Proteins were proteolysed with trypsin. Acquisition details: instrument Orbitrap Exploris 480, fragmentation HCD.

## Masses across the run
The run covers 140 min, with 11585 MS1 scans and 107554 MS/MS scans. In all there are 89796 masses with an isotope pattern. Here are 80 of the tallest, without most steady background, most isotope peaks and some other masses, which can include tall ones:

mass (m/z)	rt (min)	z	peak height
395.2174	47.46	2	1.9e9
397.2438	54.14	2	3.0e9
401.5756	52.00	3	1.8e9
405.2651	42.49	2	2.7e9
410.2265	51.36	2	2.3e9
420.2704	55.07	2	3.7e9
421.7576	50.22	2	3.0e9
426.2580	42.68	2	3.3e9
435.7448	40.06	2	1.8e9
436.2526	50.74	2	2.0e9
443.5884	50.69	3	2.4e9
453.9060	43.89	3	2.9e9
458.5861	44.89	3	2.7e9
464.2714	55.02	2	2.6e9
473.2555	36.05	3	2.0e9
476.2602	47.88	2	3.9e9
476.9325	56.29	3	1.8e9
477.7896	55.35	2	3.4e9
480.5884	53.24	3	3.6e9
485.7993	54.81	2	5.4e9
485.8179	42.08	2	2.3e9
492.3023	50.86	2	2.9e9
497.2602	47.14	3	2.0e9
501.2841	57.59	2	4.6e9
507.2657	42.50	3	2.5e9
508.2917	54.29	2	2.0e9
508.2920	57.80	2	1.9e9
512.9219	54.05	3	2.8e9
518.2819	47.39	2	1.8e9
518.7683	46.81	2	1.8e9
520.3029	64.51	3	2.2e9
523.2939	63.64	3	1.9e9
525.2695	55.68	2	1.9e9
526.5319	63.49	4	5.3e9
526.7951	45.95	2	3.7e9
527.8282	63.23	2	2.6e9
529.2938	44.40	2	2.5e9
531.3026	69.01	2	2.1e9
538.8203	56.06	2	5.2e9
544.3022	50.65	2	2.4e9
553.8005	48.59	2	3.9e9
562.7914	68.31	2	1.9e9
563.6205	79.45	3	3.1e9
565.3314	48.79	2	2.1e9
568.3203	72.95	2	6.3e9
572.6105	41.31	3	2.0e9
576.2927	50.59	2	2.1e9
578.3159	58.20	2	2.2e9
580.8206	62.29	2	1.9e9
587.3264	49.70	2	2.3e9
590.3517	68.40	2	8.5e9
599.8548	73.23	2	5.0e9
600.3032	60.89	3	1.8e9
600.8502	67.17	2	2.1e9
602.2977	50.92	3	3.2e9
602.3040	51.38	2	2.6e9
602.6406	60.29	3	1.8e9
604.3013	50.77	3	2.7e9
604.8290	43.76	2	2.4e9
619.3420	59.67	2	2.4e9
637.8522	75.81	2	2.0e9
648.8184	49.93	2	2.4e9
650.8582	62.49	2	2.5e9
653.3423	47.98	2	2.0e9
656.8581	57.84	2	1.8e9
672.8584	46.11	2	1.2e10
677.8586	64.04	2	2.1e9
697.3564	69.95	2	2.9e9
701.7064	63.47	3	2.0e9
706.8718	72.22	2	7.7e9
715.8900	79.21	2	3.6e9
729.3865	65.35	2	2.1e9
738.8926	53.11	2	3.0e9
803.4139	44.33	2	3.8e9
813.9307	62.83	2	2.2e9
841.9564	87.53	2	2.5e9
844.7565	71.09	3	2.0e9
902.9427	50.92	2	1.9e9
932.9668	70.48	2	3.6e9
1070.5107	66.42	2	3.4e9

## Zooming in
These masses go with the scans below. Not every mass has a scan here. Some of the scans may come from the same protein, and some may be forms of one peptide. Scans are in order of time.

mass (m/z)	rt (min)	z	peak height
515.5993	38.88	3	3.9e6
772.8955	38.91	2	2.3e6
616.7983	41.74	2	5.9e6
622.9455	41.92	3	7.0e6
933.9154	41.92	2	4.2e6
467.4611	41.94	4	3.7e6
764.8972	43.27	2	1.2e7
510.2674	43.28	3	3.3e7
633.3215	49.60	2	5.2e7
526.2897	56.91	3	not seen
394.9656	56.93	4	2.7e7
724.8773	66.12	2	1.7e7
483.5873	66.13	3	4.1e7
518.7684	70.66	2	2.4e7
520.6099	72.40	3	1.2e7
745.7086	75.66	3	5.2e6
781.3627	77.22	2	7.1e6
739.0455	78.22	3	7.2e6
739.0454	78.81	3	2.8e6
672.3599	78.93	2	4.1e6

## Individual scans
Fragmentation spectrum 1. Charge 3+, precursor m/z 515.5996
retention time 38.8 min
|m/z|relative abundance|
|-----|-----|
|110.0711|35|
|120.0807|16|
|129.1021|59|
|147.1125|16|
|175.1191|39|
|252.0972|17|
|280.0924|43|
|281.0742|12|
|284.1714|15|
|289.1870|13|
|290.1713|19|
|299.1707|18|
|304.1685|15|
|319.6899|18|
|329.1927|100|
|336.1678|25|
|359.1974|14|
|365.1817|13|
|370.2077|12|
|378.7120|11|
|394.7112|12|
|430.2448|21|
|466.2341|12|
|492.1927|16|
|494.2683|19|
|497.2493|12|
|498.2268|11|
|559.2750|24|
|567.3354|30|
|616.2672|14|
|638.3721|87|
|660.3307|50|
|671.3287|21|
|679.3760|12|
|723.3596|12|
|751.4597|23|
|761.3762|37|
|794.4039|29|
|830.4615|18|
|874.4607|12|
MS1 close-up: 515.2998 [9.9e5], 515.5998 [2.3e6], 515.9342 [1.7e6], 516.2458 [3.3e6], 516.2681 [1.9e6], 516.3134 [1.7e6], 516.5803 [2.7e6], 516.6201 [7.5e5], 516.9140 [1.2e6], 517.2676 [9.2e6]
Interpretation: VGRNPM[Oxidation]ITTEAPSR, high, 99%
Protein: ATP-dependent zinc metalloprotease FtsH (ftsH, A0A3E4KSY1, Bacteroides intestinalis)
What each peak is: 175.1191 = y1; 430.2448 = y4; 660.3307 = y6; 761.3762 = y7; 874.4607 = y8; 723.3596 = y13^2+; 671.3287 = b6; 336.1678 = b6^2+; 129.1021 = a2; 494.2683 = parent-CH4SO^3+

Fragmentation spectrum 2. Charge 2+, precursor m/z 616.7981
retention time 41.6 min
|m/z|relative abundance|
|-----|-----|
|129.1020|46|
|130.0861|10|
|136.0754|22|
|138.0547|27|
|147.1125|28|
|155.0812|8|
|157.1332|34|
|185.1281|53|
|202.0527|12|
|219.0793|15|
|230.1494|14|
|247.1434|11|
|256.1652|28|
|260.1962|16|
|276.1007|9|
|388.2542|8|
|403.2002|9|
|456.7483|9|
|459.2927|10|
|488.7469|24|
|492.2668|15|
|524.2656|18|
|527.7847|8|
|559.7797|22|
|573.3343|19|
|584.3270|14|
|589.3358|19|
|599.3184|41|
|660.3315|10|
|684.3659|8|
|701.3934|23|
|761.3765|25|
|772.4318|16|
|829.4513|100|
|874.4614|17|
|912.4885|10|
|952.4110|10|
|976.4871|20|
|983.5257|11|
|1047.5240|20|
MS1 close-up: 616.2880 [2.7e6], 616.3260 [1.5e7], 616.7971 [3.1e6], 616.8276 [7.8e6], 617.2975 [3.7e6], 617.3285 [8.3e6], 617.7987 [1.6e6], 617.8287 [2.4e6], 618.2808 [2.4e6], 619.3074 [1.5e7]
Compared with scan 1, this peptide measures about 312.20 Da lighter. Shared peaks include scan 1's y6, y7 and y8.
Interpretation: NPM[Oxidation]ITTEAPSR, medium, 80%; alternatively NPM[Oxidation]LQQASAEK, very low, 10%
Another sequence also explains some of the peaks.
Protein: ATP-dependent zinc metalloprotease FtsH (ftsH, A0A3E4KSY1, Bacteroides intestinalis), if the peptide is right
What each peak is under the best match: 660.3315 = y6; 761.3765 = y7; 874.4614 = y8; 559.7797 = y10^2+
Looks chimeric with: LAAM[Oxidation]GAQNAQLK (2+, m/z 616.33): 147.1125 = y1; 185.1281 = b2; 256.1652 = b3; 260.1962 = y2; 388.2542 = y3; 403.2002 = b4; 459.2927 = y4; 573.3343 = y5; 701.3934 = y6; 772.4318 = y7; 829.4513 = y8; 976.4871 = y9; 1047.5240 = y10

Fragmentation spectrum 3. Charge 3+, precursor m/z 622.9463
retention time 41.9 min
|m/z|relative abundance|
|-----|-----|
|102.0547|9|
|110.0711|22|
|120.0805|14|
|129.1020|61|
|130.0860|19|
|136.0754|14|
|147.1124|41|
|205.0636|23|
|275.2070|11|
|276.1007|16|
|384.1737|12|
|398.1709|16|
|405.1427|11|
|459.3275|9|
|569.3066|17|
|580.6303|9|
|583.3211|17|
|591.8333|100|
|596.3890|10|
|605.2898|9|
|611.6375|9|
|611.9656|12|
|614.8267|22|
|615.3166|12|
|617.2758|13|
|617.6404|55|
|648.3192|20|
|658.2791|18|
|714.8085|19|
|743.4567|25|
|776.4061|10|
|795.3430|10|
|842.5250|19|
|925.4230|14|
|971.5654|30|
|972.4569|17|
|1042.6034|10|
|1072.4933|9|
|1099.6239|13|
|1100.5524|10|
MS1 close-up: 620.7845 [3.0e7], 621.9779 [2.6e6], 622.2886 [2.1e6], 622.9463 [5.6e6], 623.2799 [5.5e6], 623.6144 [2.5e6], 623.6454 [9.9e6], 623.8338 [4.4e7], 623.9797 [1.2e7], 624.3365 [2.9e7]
Interpretation: ERDEQHFDGSINYEK, fairly high, 90%
Protein: ATP-dependent zinc metalloprotease FtsH (ftsH, A0A3E4KSY1, Bacteroides intestinalis)
What each peak is: 147.1124 = y1; 925.4230 = y8; 1072.4933 = y9; 658.2791 = b5; 795.3430 = b6; 398.1709 = b6^2+; 714.8085 = b12^2+; 129.1020 = y1-H2O; 130.0860 = y1-NH3; 102.0547 = a1; 617.2758 = parent-NH3^3+; 110.0711 = imm H; 120.0805 = imm F; 136.0754 = imm Y
Looks chimeric with: M[Oxidation]GAEVFHALKK (2+, m/z 623.83): 205.0636 = b2; 275.2070 = y2; 276.1007 = b3; 405.1427 = b4; 459.3275 = y4; 596.3890 = y5; 743.4567 = y6; 842.5250 = y7; 971.5654 = y8; 972.4569 = b9; 1042.6034 = y9; 1099.6239 = y10; 1100.5524 = b10

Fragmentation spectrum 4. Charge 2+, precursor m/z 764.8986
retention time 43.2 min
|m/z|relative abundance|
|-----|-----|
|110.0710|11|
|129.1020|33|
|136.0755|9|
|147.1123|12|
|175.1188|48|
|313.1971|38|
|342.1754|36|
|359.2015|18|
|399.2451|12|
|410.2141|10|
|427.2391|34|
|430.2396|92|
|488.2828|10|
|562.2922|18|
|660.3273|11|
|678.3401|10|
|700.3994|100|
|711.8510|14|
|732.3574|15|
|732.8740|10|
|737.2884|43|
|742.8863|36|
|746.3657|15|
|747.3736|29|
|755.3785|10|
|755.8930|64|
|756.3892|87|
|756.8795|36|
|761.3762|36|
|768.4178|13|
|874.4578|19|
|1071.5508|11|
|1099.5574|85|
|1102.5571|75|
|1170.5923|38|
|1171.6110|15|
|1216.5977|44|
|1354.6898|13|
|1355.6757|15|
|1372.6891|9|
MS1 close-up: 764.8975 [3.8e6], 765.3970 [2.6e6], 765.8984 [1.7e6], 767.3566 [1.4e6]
Against scan 1, the neutral mass is about 15.99 Da lighter. Shared peaks include scan 1's y1, y4, y6, y7 and y8.
Interpretation: VGRNPMITTEAPSR, high, 99%
Protein: ATP-dependent zinc metalloprotease FtsH (ftsH, A0A3E4KSY1, Bacteroides intestinalis)
What each peak is: 175.1188 = y1; 359.2015 = y3; 430.2396 = y4; 660.3273 = y6; 761.3762 = y7; 874.4578 = y8; 1102.5571 = y10; 1216.5977 = y11; 1372.6891 = y12; 313.1971 = b3; 427.2391 = b4; 768.4178 = b7; 1099.5574 = b10; 1170.5923 = b11; 1354.6898 = b13; 342.1754 = y3-NH3; 1355.6757 = y12-NH3; 678.3401 = y12-NH3^2+; 410.2141 = b4-NH3; 129.1020 = a2; 399.2451 = a4; 755.8930 = parent-H2O^2+; 756.3892 = parent-NH3^2+

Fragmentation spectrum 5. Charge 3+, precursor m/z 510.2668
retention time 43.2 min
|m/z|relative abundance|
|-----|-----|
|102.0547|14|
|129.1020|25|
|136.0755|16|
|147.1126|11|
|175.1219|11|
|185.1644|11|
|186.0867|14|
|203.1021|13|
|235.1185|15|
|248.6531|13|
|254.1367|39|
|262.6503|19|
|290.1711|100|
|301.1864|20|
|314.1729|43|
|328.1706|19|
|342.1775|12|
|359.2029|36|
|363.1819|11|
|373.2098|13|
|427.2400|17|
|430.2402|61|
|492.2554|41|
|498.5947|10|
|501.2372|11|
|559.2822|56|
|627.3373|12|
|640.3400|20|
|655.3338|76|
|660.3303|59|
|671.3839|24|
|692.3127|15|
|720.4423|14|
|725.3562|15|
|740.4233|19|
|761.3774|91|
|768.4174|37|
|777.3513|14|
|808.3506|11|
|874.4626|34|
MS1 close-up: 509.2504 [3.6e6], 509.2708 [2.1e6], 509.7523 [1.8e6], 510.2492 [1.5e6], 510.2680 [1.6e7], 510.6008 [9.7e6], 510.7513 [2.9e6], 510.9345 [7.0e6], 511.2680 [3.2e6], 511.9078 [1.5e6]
Same neutral mass as scan 4, in a different charge state and at about the same time. Recurring here: scan 4's b4, b7, y3, y4, y6, y7 and y8.
Interpretation: VGRNPMITTEAPSR, high, 99%
Protein: ATP-dependent zinc metalloprotease FtsH (ftsH, A0A3E4KSY1, Bacteroides intestinalis)
What each peak is: 359.2029 = y3; 430.2402 = y4; 559.2822 = y5; 660.3303 = y6; 761.3774 = y7; 874.4626 = y8; 427.2400 = b4; 262.6503 = b5^2+; 655.3338 = b6; 328.1706 = b6^2+; 768.4174 = b7; 342.1775 = y3-NH3; 254.1367 = b5-NH3^2+; 129.1020 = a2; 627.3373 = a6; 740.4233 = a7; 203.1021 = internal TT; 102.0547 = imm E

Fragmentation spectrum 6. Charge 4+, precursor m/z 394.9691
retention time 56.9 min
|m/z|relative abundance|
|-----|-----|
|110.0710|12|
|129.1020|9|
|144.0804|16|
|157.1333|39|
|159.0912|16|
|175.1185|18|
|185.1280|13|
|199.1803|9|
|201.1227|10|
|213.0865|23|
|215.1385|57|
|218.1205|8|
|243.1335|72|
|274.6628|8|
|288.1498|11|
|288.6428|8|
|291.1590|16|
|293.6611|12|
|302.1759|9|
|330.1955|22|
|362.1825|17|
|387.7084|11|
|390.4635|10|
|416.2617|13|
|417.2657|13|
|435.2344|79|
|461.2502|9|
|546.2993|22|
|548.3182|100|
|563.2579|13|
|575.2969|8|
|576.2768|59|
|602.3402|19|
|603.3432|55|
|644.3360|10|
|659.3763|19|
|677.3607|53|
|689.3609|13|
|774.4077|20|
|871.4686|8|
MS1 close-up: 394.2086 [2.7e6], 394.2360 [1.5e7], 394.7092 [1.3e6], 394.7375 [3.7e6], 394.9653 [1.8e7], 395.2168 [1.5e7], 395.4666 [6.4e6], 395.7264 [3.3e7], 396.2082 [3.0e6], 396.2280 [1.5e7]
Interpretation: QIHVDLPDLNERK, fairly high, 90%
Protein: ATP-dependent zinc metalloprotease FtsH (ftsH, A0A3E4KSY1, Bacteroides intestinalis)
What each peak is: 546.2993 = y4; 659.3763 = y5; 330.1955 = y5^2+; 774.4077 = y6; 387.7084 = y6^2+; 871.4686 = y7; 291.1590 = y7^3+; 129.1020 = y1-H2O; 362.1825 = b3-NH3; 461.2502 = b4-NH3; 575.2969 = b5-H2O; 576.2768 = b5-NH3; 288.1498 = b5-H2O^2+; 288.6428 = b5-NH3^2+; 689.3609 = b6-NH3; 390.4635 = parent-H2O^4+; 110.0710 = imm H

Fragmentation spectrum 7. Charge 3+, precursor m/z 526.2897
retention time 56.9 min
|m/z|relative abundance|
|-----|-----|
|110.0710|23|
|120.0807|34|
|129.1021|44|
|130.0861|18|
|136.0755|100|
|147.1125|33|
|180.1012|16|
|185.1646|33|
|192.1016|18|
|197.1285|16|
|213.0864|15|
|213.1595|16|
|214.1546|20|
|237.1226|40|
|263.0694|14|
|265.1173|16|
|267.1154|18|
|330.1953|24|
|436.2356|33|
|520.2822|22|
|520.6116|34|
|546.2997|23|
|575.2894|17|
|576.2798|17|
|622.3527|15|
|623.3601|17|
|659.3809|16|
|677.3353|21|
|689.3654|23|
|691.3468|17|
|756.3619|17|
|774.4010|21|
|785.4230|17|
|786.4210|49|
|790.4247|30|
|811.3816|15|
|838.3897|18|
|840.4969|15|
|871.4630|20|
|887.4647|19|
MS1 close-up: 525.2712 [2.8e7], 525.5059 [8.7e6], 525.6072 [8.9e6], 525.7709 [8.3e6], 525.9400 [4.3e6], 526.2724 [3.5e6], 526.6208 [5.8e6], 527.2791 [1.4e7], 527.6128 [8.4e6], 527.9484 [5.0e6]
The same neutral mass as scan 6, in a different charge state and at about the same time. Shared peaks include scan 6's y4, y5, y5^2+ and y7.
Interpretation: QIHVDLPDLNERK, fairly high, 90%
Protein: ATP-dependent zinc metalloprotease FtsH (ftsH, A0A3E4KSY1, Bacteroides intestinalis)
What each peak is: 147.1125 = y1; 546.2997 = y4; 659.3809 = y5; 330.1953 = y5^2+; 871.4630 = y7; 436.2356 = y7^2+; 129.1021 = y1-H2O; 130.0861 = y1-NH3; 575.2894 = b5-H2O; 576.2798 = b5-NH3; 689.3654 = b6-NH3; 785.4230 = b7-H2O; 786.4210 = b7-NH3; 214.1546 = a2; 520.2822 = parent-H2O^3+; 520.6116 = parent-NH3^3+; 213.0864 = internal PD; 110.0710 = imm H

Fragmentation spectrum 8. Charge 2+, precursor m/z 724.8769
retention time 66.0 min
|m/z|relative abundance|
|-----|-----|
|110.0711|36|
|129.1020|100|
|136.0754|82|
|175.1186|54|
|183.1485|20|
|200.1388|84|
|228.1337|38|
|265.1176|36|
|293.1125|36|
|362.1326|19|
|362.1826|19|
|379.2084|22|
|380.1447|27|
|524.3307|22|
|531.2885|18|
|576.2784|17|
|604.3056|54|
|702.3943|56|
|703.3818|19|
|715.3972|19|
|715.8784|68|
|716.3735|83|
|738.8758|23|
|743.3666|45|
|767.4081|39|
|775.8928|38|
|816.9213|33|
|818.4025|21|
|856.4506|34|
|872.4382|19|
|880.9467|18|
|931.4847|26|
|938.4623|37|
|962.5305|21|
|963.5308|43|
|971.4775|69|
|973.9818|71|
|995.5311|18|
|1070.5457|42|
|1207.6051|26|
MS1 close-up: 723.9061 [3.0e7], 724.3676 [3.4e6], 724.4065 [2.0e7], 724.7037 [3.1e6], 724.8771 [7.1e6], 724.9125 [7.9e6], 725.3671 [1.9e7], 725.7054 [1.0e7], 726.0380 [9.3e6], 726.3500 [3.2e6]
Interpretation: QIHVDLPDLNER, high, 99%
Protein: ATP-dependent zinc metalloprotease FtsH (ftsH, A0A3E4KSY1, Bacteroides intestinalis)
What each peak is: 175.1186 = y1; 531.2885 = y4; 743.3666 = y6; 856.4506 = y7; 971.4775 = y8; 1070.5457 = y9; 1207.6051 = y10; 604.3056 = y10^2+; 379.2084 = b3; 362.1826 = b3-NH3; 576.2784 = b5-NH3; 715.8784 = parent-H2O^2+; 110.0711 = imm H; 716.3735 = parent-H2O^2+ isotope

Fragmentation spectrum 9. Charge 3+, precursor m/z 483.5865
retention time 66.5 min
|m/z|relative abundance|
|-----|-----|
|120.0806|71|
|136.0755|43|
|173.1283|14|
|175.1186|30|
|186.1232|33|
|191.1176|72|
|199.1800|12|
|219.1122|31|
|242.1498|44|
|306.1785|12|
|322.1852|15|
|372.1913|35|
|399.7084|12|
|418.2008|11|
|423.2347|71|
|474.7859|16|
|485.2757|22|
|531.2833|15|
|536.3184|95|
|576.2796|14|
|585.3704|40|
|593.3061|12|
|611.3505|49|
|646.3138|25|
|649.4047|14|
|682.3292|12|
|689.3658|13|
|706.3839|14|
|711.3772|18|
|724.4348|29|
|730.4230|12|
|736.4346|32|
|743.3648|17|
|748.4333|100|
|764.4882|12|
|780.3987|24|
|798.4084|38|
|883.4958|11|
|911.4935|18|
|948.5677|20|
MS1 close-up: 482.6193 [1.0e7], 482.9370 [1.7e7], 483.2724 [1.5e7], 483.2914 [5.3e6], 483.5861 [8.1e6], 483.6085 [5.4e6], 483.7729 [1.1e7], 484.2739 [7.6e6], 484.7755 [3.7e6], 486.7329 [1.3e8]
The same neutral mass as scan 8, in a different charge state and at about the same time. Recurring here: scan 8's y1, y4 and y6.
Interpretation: QIHVDLPDLNER, high, 99%
Protein: ATP-dependent zinc metalloprotease FtsH (ftsH, A0A3E4KSY1, Bacteroides intestinalis)
What each peak is: 175.1186 = y1; 418.2008 = y3; 531.2833 = y4; 646.3138 = y5; 743.3648 = y6; 372.1913 = y6^2+; 242.1498 = b2; 593.3061 = b5; 706.3839 = b6; 576.2796 = b5-NH3; 689.3658 = b6-NH3
Looks chimeric with: TNRIPESIITFR (3+, m/z 482.94): 322.1852 = y2; 423.2347 = y3; 536.3184 = y4; 649.4047 = y5; 711.3772 = b6; 736.4346 = y6; 798.4084 = b7; 911.4935 = b8

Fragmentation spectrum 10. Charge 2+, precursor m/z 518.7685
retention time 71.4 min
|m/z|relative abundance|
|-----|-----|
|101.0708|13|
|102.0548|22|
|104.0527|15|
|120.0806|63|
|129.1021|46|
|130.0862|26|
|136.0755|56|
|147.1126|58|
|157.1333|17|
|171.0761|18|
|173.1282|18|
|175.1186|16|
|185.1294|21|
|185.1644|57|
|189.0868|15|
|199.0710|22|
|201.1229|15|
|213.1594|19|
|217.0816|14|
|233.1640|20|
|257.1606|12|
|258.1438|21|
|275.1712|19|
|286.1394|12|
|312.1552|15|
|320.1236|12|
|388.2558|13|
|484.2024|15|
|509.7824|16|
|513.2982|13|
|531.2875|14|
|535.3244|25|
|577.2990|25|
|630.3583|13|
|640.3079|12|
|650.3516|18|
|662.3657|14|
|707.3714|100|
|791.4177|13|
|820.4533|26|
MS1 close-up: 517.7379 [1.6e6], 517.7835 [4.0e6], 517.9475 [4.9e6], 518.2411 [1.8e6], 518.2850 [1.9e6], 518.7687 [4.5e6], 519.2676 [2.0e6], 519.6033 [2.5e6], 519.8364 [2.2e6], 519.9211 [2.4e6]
Interpretation: ESLGDFLQK, high, 99%
Protein: ATP-dependent zinc metalloprotease FtsH (ftsH, A0A3E4KSY1, Bacteroides intestinalis)
What each peak is: 147.1126 = y1; 275.1712 = y2; 388.2558 = y3; 535.3244 = y4; 650.3516 = y5; 707.3714 = y6; 820.4533 = y7; 217.0816 = b2; 129.1021 = y1-H2O; 130.0862 = y1-NH3; 257.1606 = y2-H2O; 258.1438 = y2-NH3; 199.0710 = b2-H2O; 312.1552 = b3-H2O; 484.2024 = b5-H2O; 102.0548 = a1; 189.0868 = a2; 173.1282 = internal SL-CO; 201.1229 = internal SL; 286.1394 = internal LGD; 320.1236 = internal GDF; 101.0708 = imm Q; 120.0806 = imm F

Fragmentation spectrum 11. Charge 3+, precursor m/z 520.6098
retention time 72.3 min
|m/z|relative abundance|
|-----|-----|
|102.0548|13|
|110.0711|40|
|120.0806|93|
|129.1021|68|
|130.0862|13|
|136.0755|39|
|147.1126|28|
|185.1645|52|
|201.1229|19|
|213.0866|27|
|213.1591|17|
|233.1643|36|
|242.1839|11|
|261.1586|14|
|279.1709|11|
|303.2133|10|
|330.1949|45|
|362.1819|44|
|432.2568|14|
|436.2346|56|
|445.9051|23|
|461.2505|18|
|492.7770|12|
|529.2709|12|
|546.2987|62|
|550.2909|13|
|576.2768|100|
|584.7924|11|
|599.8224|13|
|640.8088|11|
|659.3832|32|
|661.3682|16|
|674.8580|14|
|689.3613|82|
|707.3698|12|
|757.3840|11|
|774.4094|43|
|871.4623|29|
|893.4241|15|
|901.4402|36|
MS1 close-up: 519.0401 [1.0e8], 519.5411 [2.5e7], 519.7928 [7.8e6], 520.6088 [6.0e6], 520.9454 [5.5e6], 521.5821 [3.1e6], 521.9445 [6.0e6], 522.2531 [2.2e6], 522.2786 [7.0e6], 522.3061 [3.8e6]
Compared with scan 7, the neutral mass is about 17.04 Da lighter. Recurring here: scan 7's y1, y4, y5, y5^2+, y7 and y7^2+.
Interpretation: [Gln->pyro-Glu]-QIHVDLPDLNERK, high, 99%
Protein: ATP-dependent zinc metalloprotease FtsH (ftsH, A0A3E4KSY1, Bacteroides intestinalis)
What each peak is: 147.1126 = y1; 303.2133 = y2; 432.2568 = y3; 546.2987 = y4; 659.3832 = y5; 330.1949 = y5^2+; 774.4094 = y6; 871.4623 = y7; 436.2346 = y7^2+; 492.7770 = y8^2+; 550.2909 = y9^2+; 599.8224 = y10^2+; 445.9051 = y11^3+; 362.1819 = b3; 461.2505 = b4; 576.2768 = b5; 689.3613 = b6; 901.4402 = b8; 129.1021 = y1-H2O; 130.0862 = y1-NH3; 529.2709 = y4-NH3; 757.3840 = y6-NH3; 661.3682 = a6; 213.0866 = internal PD; 102.0548 = imm E; 110.0711 = imm H

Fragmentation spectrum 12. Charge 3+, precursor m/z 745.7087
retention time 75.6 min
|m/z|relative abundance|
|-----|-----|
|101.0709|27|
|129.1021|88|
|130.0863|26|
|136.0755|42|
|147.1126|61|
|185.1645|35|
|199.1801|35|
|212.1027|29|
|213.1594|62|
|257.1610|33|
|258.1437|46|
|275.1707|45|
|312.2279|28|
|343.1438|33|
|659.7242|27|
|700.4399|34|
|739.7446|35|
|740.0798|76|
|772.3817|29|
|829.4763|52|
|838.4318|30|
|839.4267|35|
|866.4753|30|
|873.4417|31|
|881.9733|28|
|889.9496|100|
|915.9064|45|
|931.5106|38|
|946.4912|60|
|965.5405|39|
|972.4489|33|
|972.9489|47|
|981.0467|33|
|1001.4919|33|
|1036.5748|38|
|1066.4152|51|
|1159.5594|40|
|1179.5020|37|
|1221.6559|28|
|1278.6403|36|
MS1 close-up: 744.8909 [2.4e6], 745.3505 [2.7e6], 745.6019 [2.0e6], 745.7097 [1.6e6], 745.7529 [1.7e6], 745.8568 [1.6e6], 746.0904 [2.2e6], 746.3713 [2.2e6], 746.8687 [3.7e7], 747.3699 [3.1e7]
Interpretation: NPMITTEAPSRESLGDFLQK selected as M+1, fairly high, 90%
Protein: ATP-dependent zinc metalloprotease FtsH (ftsH, A0A3E4KSY1, Bacteroides intestinalis)
What each peak is: 147.1126 = y1; 275.1707 = y2; 839.4267 = y15^2+; 889.9496 = y16^2+; 946.4912 = y17^2+; 212.1027 = b2; 343.1438 = b3; 129.1021 = y1-H2O; 130.0863 = y1-NH3; 257.1610 = y2-H2O; 258.1437 = y2-NH3; 101.0709 = imm Q

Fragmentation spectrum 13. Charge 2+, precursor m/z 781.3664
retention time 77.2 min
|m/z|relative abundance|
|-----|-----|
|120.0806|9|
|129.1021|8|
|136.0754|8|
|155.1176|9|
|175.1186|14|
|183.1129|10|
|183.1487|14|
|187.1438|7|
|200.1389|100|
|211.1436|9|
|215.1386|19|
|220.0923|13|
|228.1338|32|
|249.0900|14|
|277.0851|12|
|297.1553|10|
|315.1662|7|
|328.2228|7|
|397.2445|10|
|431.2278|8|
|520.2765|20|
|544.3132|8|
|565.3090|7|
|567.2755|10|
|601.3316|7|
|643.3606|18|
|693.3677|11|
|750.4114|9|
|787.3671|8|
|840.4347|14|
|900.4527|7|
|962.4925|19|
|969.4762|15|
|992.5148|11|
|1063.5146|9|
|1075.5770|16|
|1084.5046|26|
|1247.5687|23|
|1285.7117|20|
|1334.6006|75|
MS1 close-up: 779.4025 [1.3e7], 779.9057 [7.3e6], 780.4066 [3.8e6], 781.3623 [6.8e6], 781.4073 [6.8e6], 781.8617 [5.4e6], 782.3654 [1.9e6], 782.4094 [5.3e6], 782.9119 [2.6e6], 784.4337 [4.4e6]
Interpretation: NISYDEFQQYVR, high, 99%
Protein: ATP-dependent zinc metalloprotease FtsH (ftsH, A0A3E4KSY1, Bacteroides intestinalis)
What each peak is: 175.1186 = y1; 565.3090 = y4; 693.3677 = y5; 840.4347 = y6; 969.4762 = y7; 1084.5046 = y8; 1247.5687 = y9; 1334.6006 = y10; 228.1338 = b2; 315.1662 = b3; 297.1553 = b3-H2O; 200.1389 = a2; 120.0806 = imm F; 136.0754 = imm Y
Looks chimeric with: M[Oxidation]EPIINSQLPEFK (2+, m/z 781.41): 277.0851 = b2; 520.2765 = y4; 962.4925 = y8; 1075.5770 = y9; 1285.7117 = y11

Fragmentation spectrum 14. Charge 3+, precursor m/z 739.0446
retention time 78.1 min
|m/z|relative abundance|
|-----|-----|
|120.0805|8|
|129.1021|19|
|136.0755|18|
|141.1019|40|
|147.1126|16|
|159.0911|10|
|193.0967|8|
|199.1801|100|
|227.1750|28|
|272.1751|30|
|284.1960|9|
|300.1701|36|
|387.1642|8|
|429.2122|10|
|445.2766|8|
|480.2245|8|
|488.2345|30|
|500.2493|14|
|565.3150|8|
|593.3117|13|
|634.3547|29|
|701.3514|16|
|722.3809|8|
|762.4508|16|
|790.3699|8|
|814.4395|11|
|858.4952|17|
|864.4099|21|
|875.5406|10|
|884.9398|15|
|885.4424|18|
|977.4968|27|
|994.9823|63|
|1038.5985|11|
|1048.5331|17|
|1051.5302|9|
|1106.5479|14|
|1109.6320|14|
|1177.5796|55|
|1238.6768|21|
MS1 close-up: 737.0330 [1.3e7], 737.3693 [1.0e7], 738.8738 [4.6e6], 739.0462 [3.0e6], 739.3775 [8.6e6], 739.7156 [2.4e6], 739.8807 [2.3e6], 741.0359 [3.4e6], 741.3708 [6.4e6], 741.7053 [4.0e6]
Interpretation: IIGYDDNSVEAYIKPQYVK, high, 99%
Protein: ATP-dependent zinc metalloprotease FtsH (ftsH, A0A3E4KSY1, Bacteroides intestinalis)
What each peak is: 147.1126 = y1; 634.3547 = y5; 762.4508 = y6; 875.5406 = y7; 1038.5985 = y8; 1109.6320 = y9; 1238.6768 = y10; 884.9398 = y15^2+; 994.9823 = y17^2+; 1051.5302 = y18^2+; 701.3514 = y18^3+; 227.1750 = b2; 284.1960 = b3; 129.1021 = y1-H2O; 199.1801 = a2; 136.0755 = imm Y; 885.4424 = y15^2+ isotope
Looks chimeric with: IWEAIYNVPDEK (2+, m/z 738.87): 300.1701 = b2; 429.2122 = b3; 488.2345 = y4; 500.2493 = b4; 864.4099 = y7; 977.4968 = y8; 1048.5331 = y9; 1177.5796 = y10

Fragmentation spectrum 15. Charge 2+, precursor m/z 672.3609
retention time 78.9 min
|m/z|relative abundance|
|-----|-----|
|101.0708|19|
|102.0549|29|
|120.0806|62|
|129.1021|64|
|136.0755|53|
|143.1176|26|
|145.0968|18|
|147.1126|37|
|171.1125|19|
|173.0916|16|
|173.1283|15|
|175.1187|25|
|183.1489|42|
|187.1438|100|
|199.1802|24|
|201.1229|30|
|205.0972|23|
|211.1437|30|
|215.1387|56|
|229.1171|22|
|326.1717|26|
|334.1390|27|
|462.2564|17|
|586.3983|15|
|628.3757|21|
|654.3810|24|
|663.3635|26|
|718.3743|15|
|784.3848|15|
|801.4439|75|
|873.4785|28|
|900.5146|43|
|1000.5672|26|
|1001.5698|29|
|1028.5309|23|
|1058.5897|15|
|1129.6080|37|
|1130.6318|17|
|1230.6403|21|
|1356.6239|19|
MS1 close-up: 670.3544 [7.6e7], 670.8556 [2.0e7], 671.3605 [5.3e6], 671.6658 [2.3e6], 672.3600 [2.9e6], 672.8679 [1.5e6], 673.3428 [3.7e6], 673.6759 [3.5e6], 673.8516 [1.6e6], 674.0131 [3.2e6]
Interpretation: IDNTVDVDLLAR, high, 99%
Protein: ATP-dependent zinc metalloprotease FtsH (ftsH, A0A3E4KSY1, Bacteroides intestinalis)
What each peak is: 175.1187 = y1; 801.4439 = y7; 900.5146 = y8; 1001.5698 = y9; 1230.6403 = y11; 229.1171 = b2; 201.1229 = a2; 663.3635 = parent-H2O^2+

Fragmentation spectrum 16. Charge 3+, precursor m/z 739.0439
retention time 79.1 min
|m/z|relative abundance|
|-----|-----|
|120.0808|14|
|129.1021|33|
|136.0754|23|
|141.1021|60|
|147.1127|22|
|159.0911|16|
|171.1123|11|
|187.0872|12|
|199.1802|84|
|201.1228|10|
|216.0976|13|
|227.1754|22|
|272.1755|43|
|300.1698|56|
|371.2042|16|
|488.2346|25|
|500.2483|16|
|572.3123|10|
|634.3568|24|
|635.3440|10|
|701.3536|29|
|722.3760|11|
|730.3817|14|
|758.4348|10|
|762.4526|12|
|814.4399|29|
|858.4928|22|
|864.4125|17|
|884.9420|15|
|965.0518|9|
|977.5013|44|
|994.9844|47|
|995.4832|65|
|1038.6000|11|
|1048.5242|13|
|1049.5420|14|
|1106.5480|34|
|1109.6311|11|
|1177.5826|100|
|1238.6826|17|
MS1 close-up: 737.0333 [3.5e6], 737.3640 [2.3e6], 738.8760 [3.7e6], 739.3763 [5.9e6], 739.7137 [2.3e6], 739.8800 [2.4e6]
The same precursor as scan 14. Recurring here: scan 14's y5, y6, y8, y9, y10, y15^2+, y17^2+ and y18^3+.
Interpretation: IIGYDDNSVEAYIKPQYVK, fairly high, 90%
Protein: ATP-dependent zinc metalloprotease FtsH (ftsH, A0A3E4KSY1, Bacteroides intestinalis)
What each peak is: 147.1127 = y1; 634.3568 = y5; 762.4526 = y6; 1038.6000 = y8; 1109.6311 = y9; 1238.6826 = y10; 884.9420 = y15^2+; 994.9844 = y17^2+; 701.3536 = y18^3+; 227.1754 = b2; 129.1021 = y1-H2O; 199.1802 = a2; 136.0754 = imm Y; 995.4832 = y17^2+ isotope

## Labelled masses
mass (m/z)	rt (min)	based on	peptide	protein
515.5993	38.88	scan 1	VGRNPM[Oxidation]ITTEAPSR	ftsH
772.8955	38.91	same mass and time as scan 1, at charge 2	VGRNPM[Oxidation]ITTEAPSR	ftsH
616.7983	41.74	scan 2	NPM[Oxidation]ITTEAPSR (uncertain)	ftsH, if the peptide is right
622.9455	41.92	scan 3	ERDEQHFDGSINYEK	ftsH
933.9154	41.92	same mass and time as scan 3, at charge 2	ERDEQHFDGSINYEK	ftsH
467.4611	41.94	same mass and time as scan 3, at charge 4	ERDEQHFDGSINYEK	ftsH
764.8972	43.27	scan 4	VGRNPMITTEAPSR	ftsH
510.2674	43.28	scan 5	VGRNPMITTEAPSR	ftsH
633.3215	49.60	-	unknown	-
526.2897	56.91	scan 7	QIHVDLPDLNERK	ftsH
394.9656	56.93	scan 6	QIHVDLPDLNERK	ftsH
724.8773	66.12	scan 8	QIHVDLPDLNER	ftsH
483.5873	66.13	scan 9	QIHVDLPDLNER	ftsH
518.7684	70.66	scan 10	ESLGDFLQK	ftsH
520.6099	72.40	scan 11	[Gln->pyro-Glu]-QIHVDLPDLNERK	ftsH
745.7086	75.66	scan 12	NPMITTEAPSRESLGDFLQK selected as M+1	ftsH
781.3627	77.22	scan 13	NISYDEFQQYVR	ftsH
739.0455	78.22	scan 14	IIGYDDNSVEAYIKPQYVK	ftsH
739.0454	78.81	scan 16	IIGYDDNSVEAYIKPQYVK	ftsH
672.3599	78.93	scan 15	IDNTVDVDLLAR	ftsH

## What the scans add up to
- Scans 1, 3, 4, 5, 6, 7, 8, 9, 10, 11, 12, 13, 14, 15 and 16: 9 peptides of ATP-dependent zinc metalloprotease FtsH (ftsH, A0A3E4KSY1, Bacteroides intestinalis). These scans cover residues 47-58, 65-83, 93-130, 357-369 and 381-392 of its 699 residues. Scan 2 may belong here too.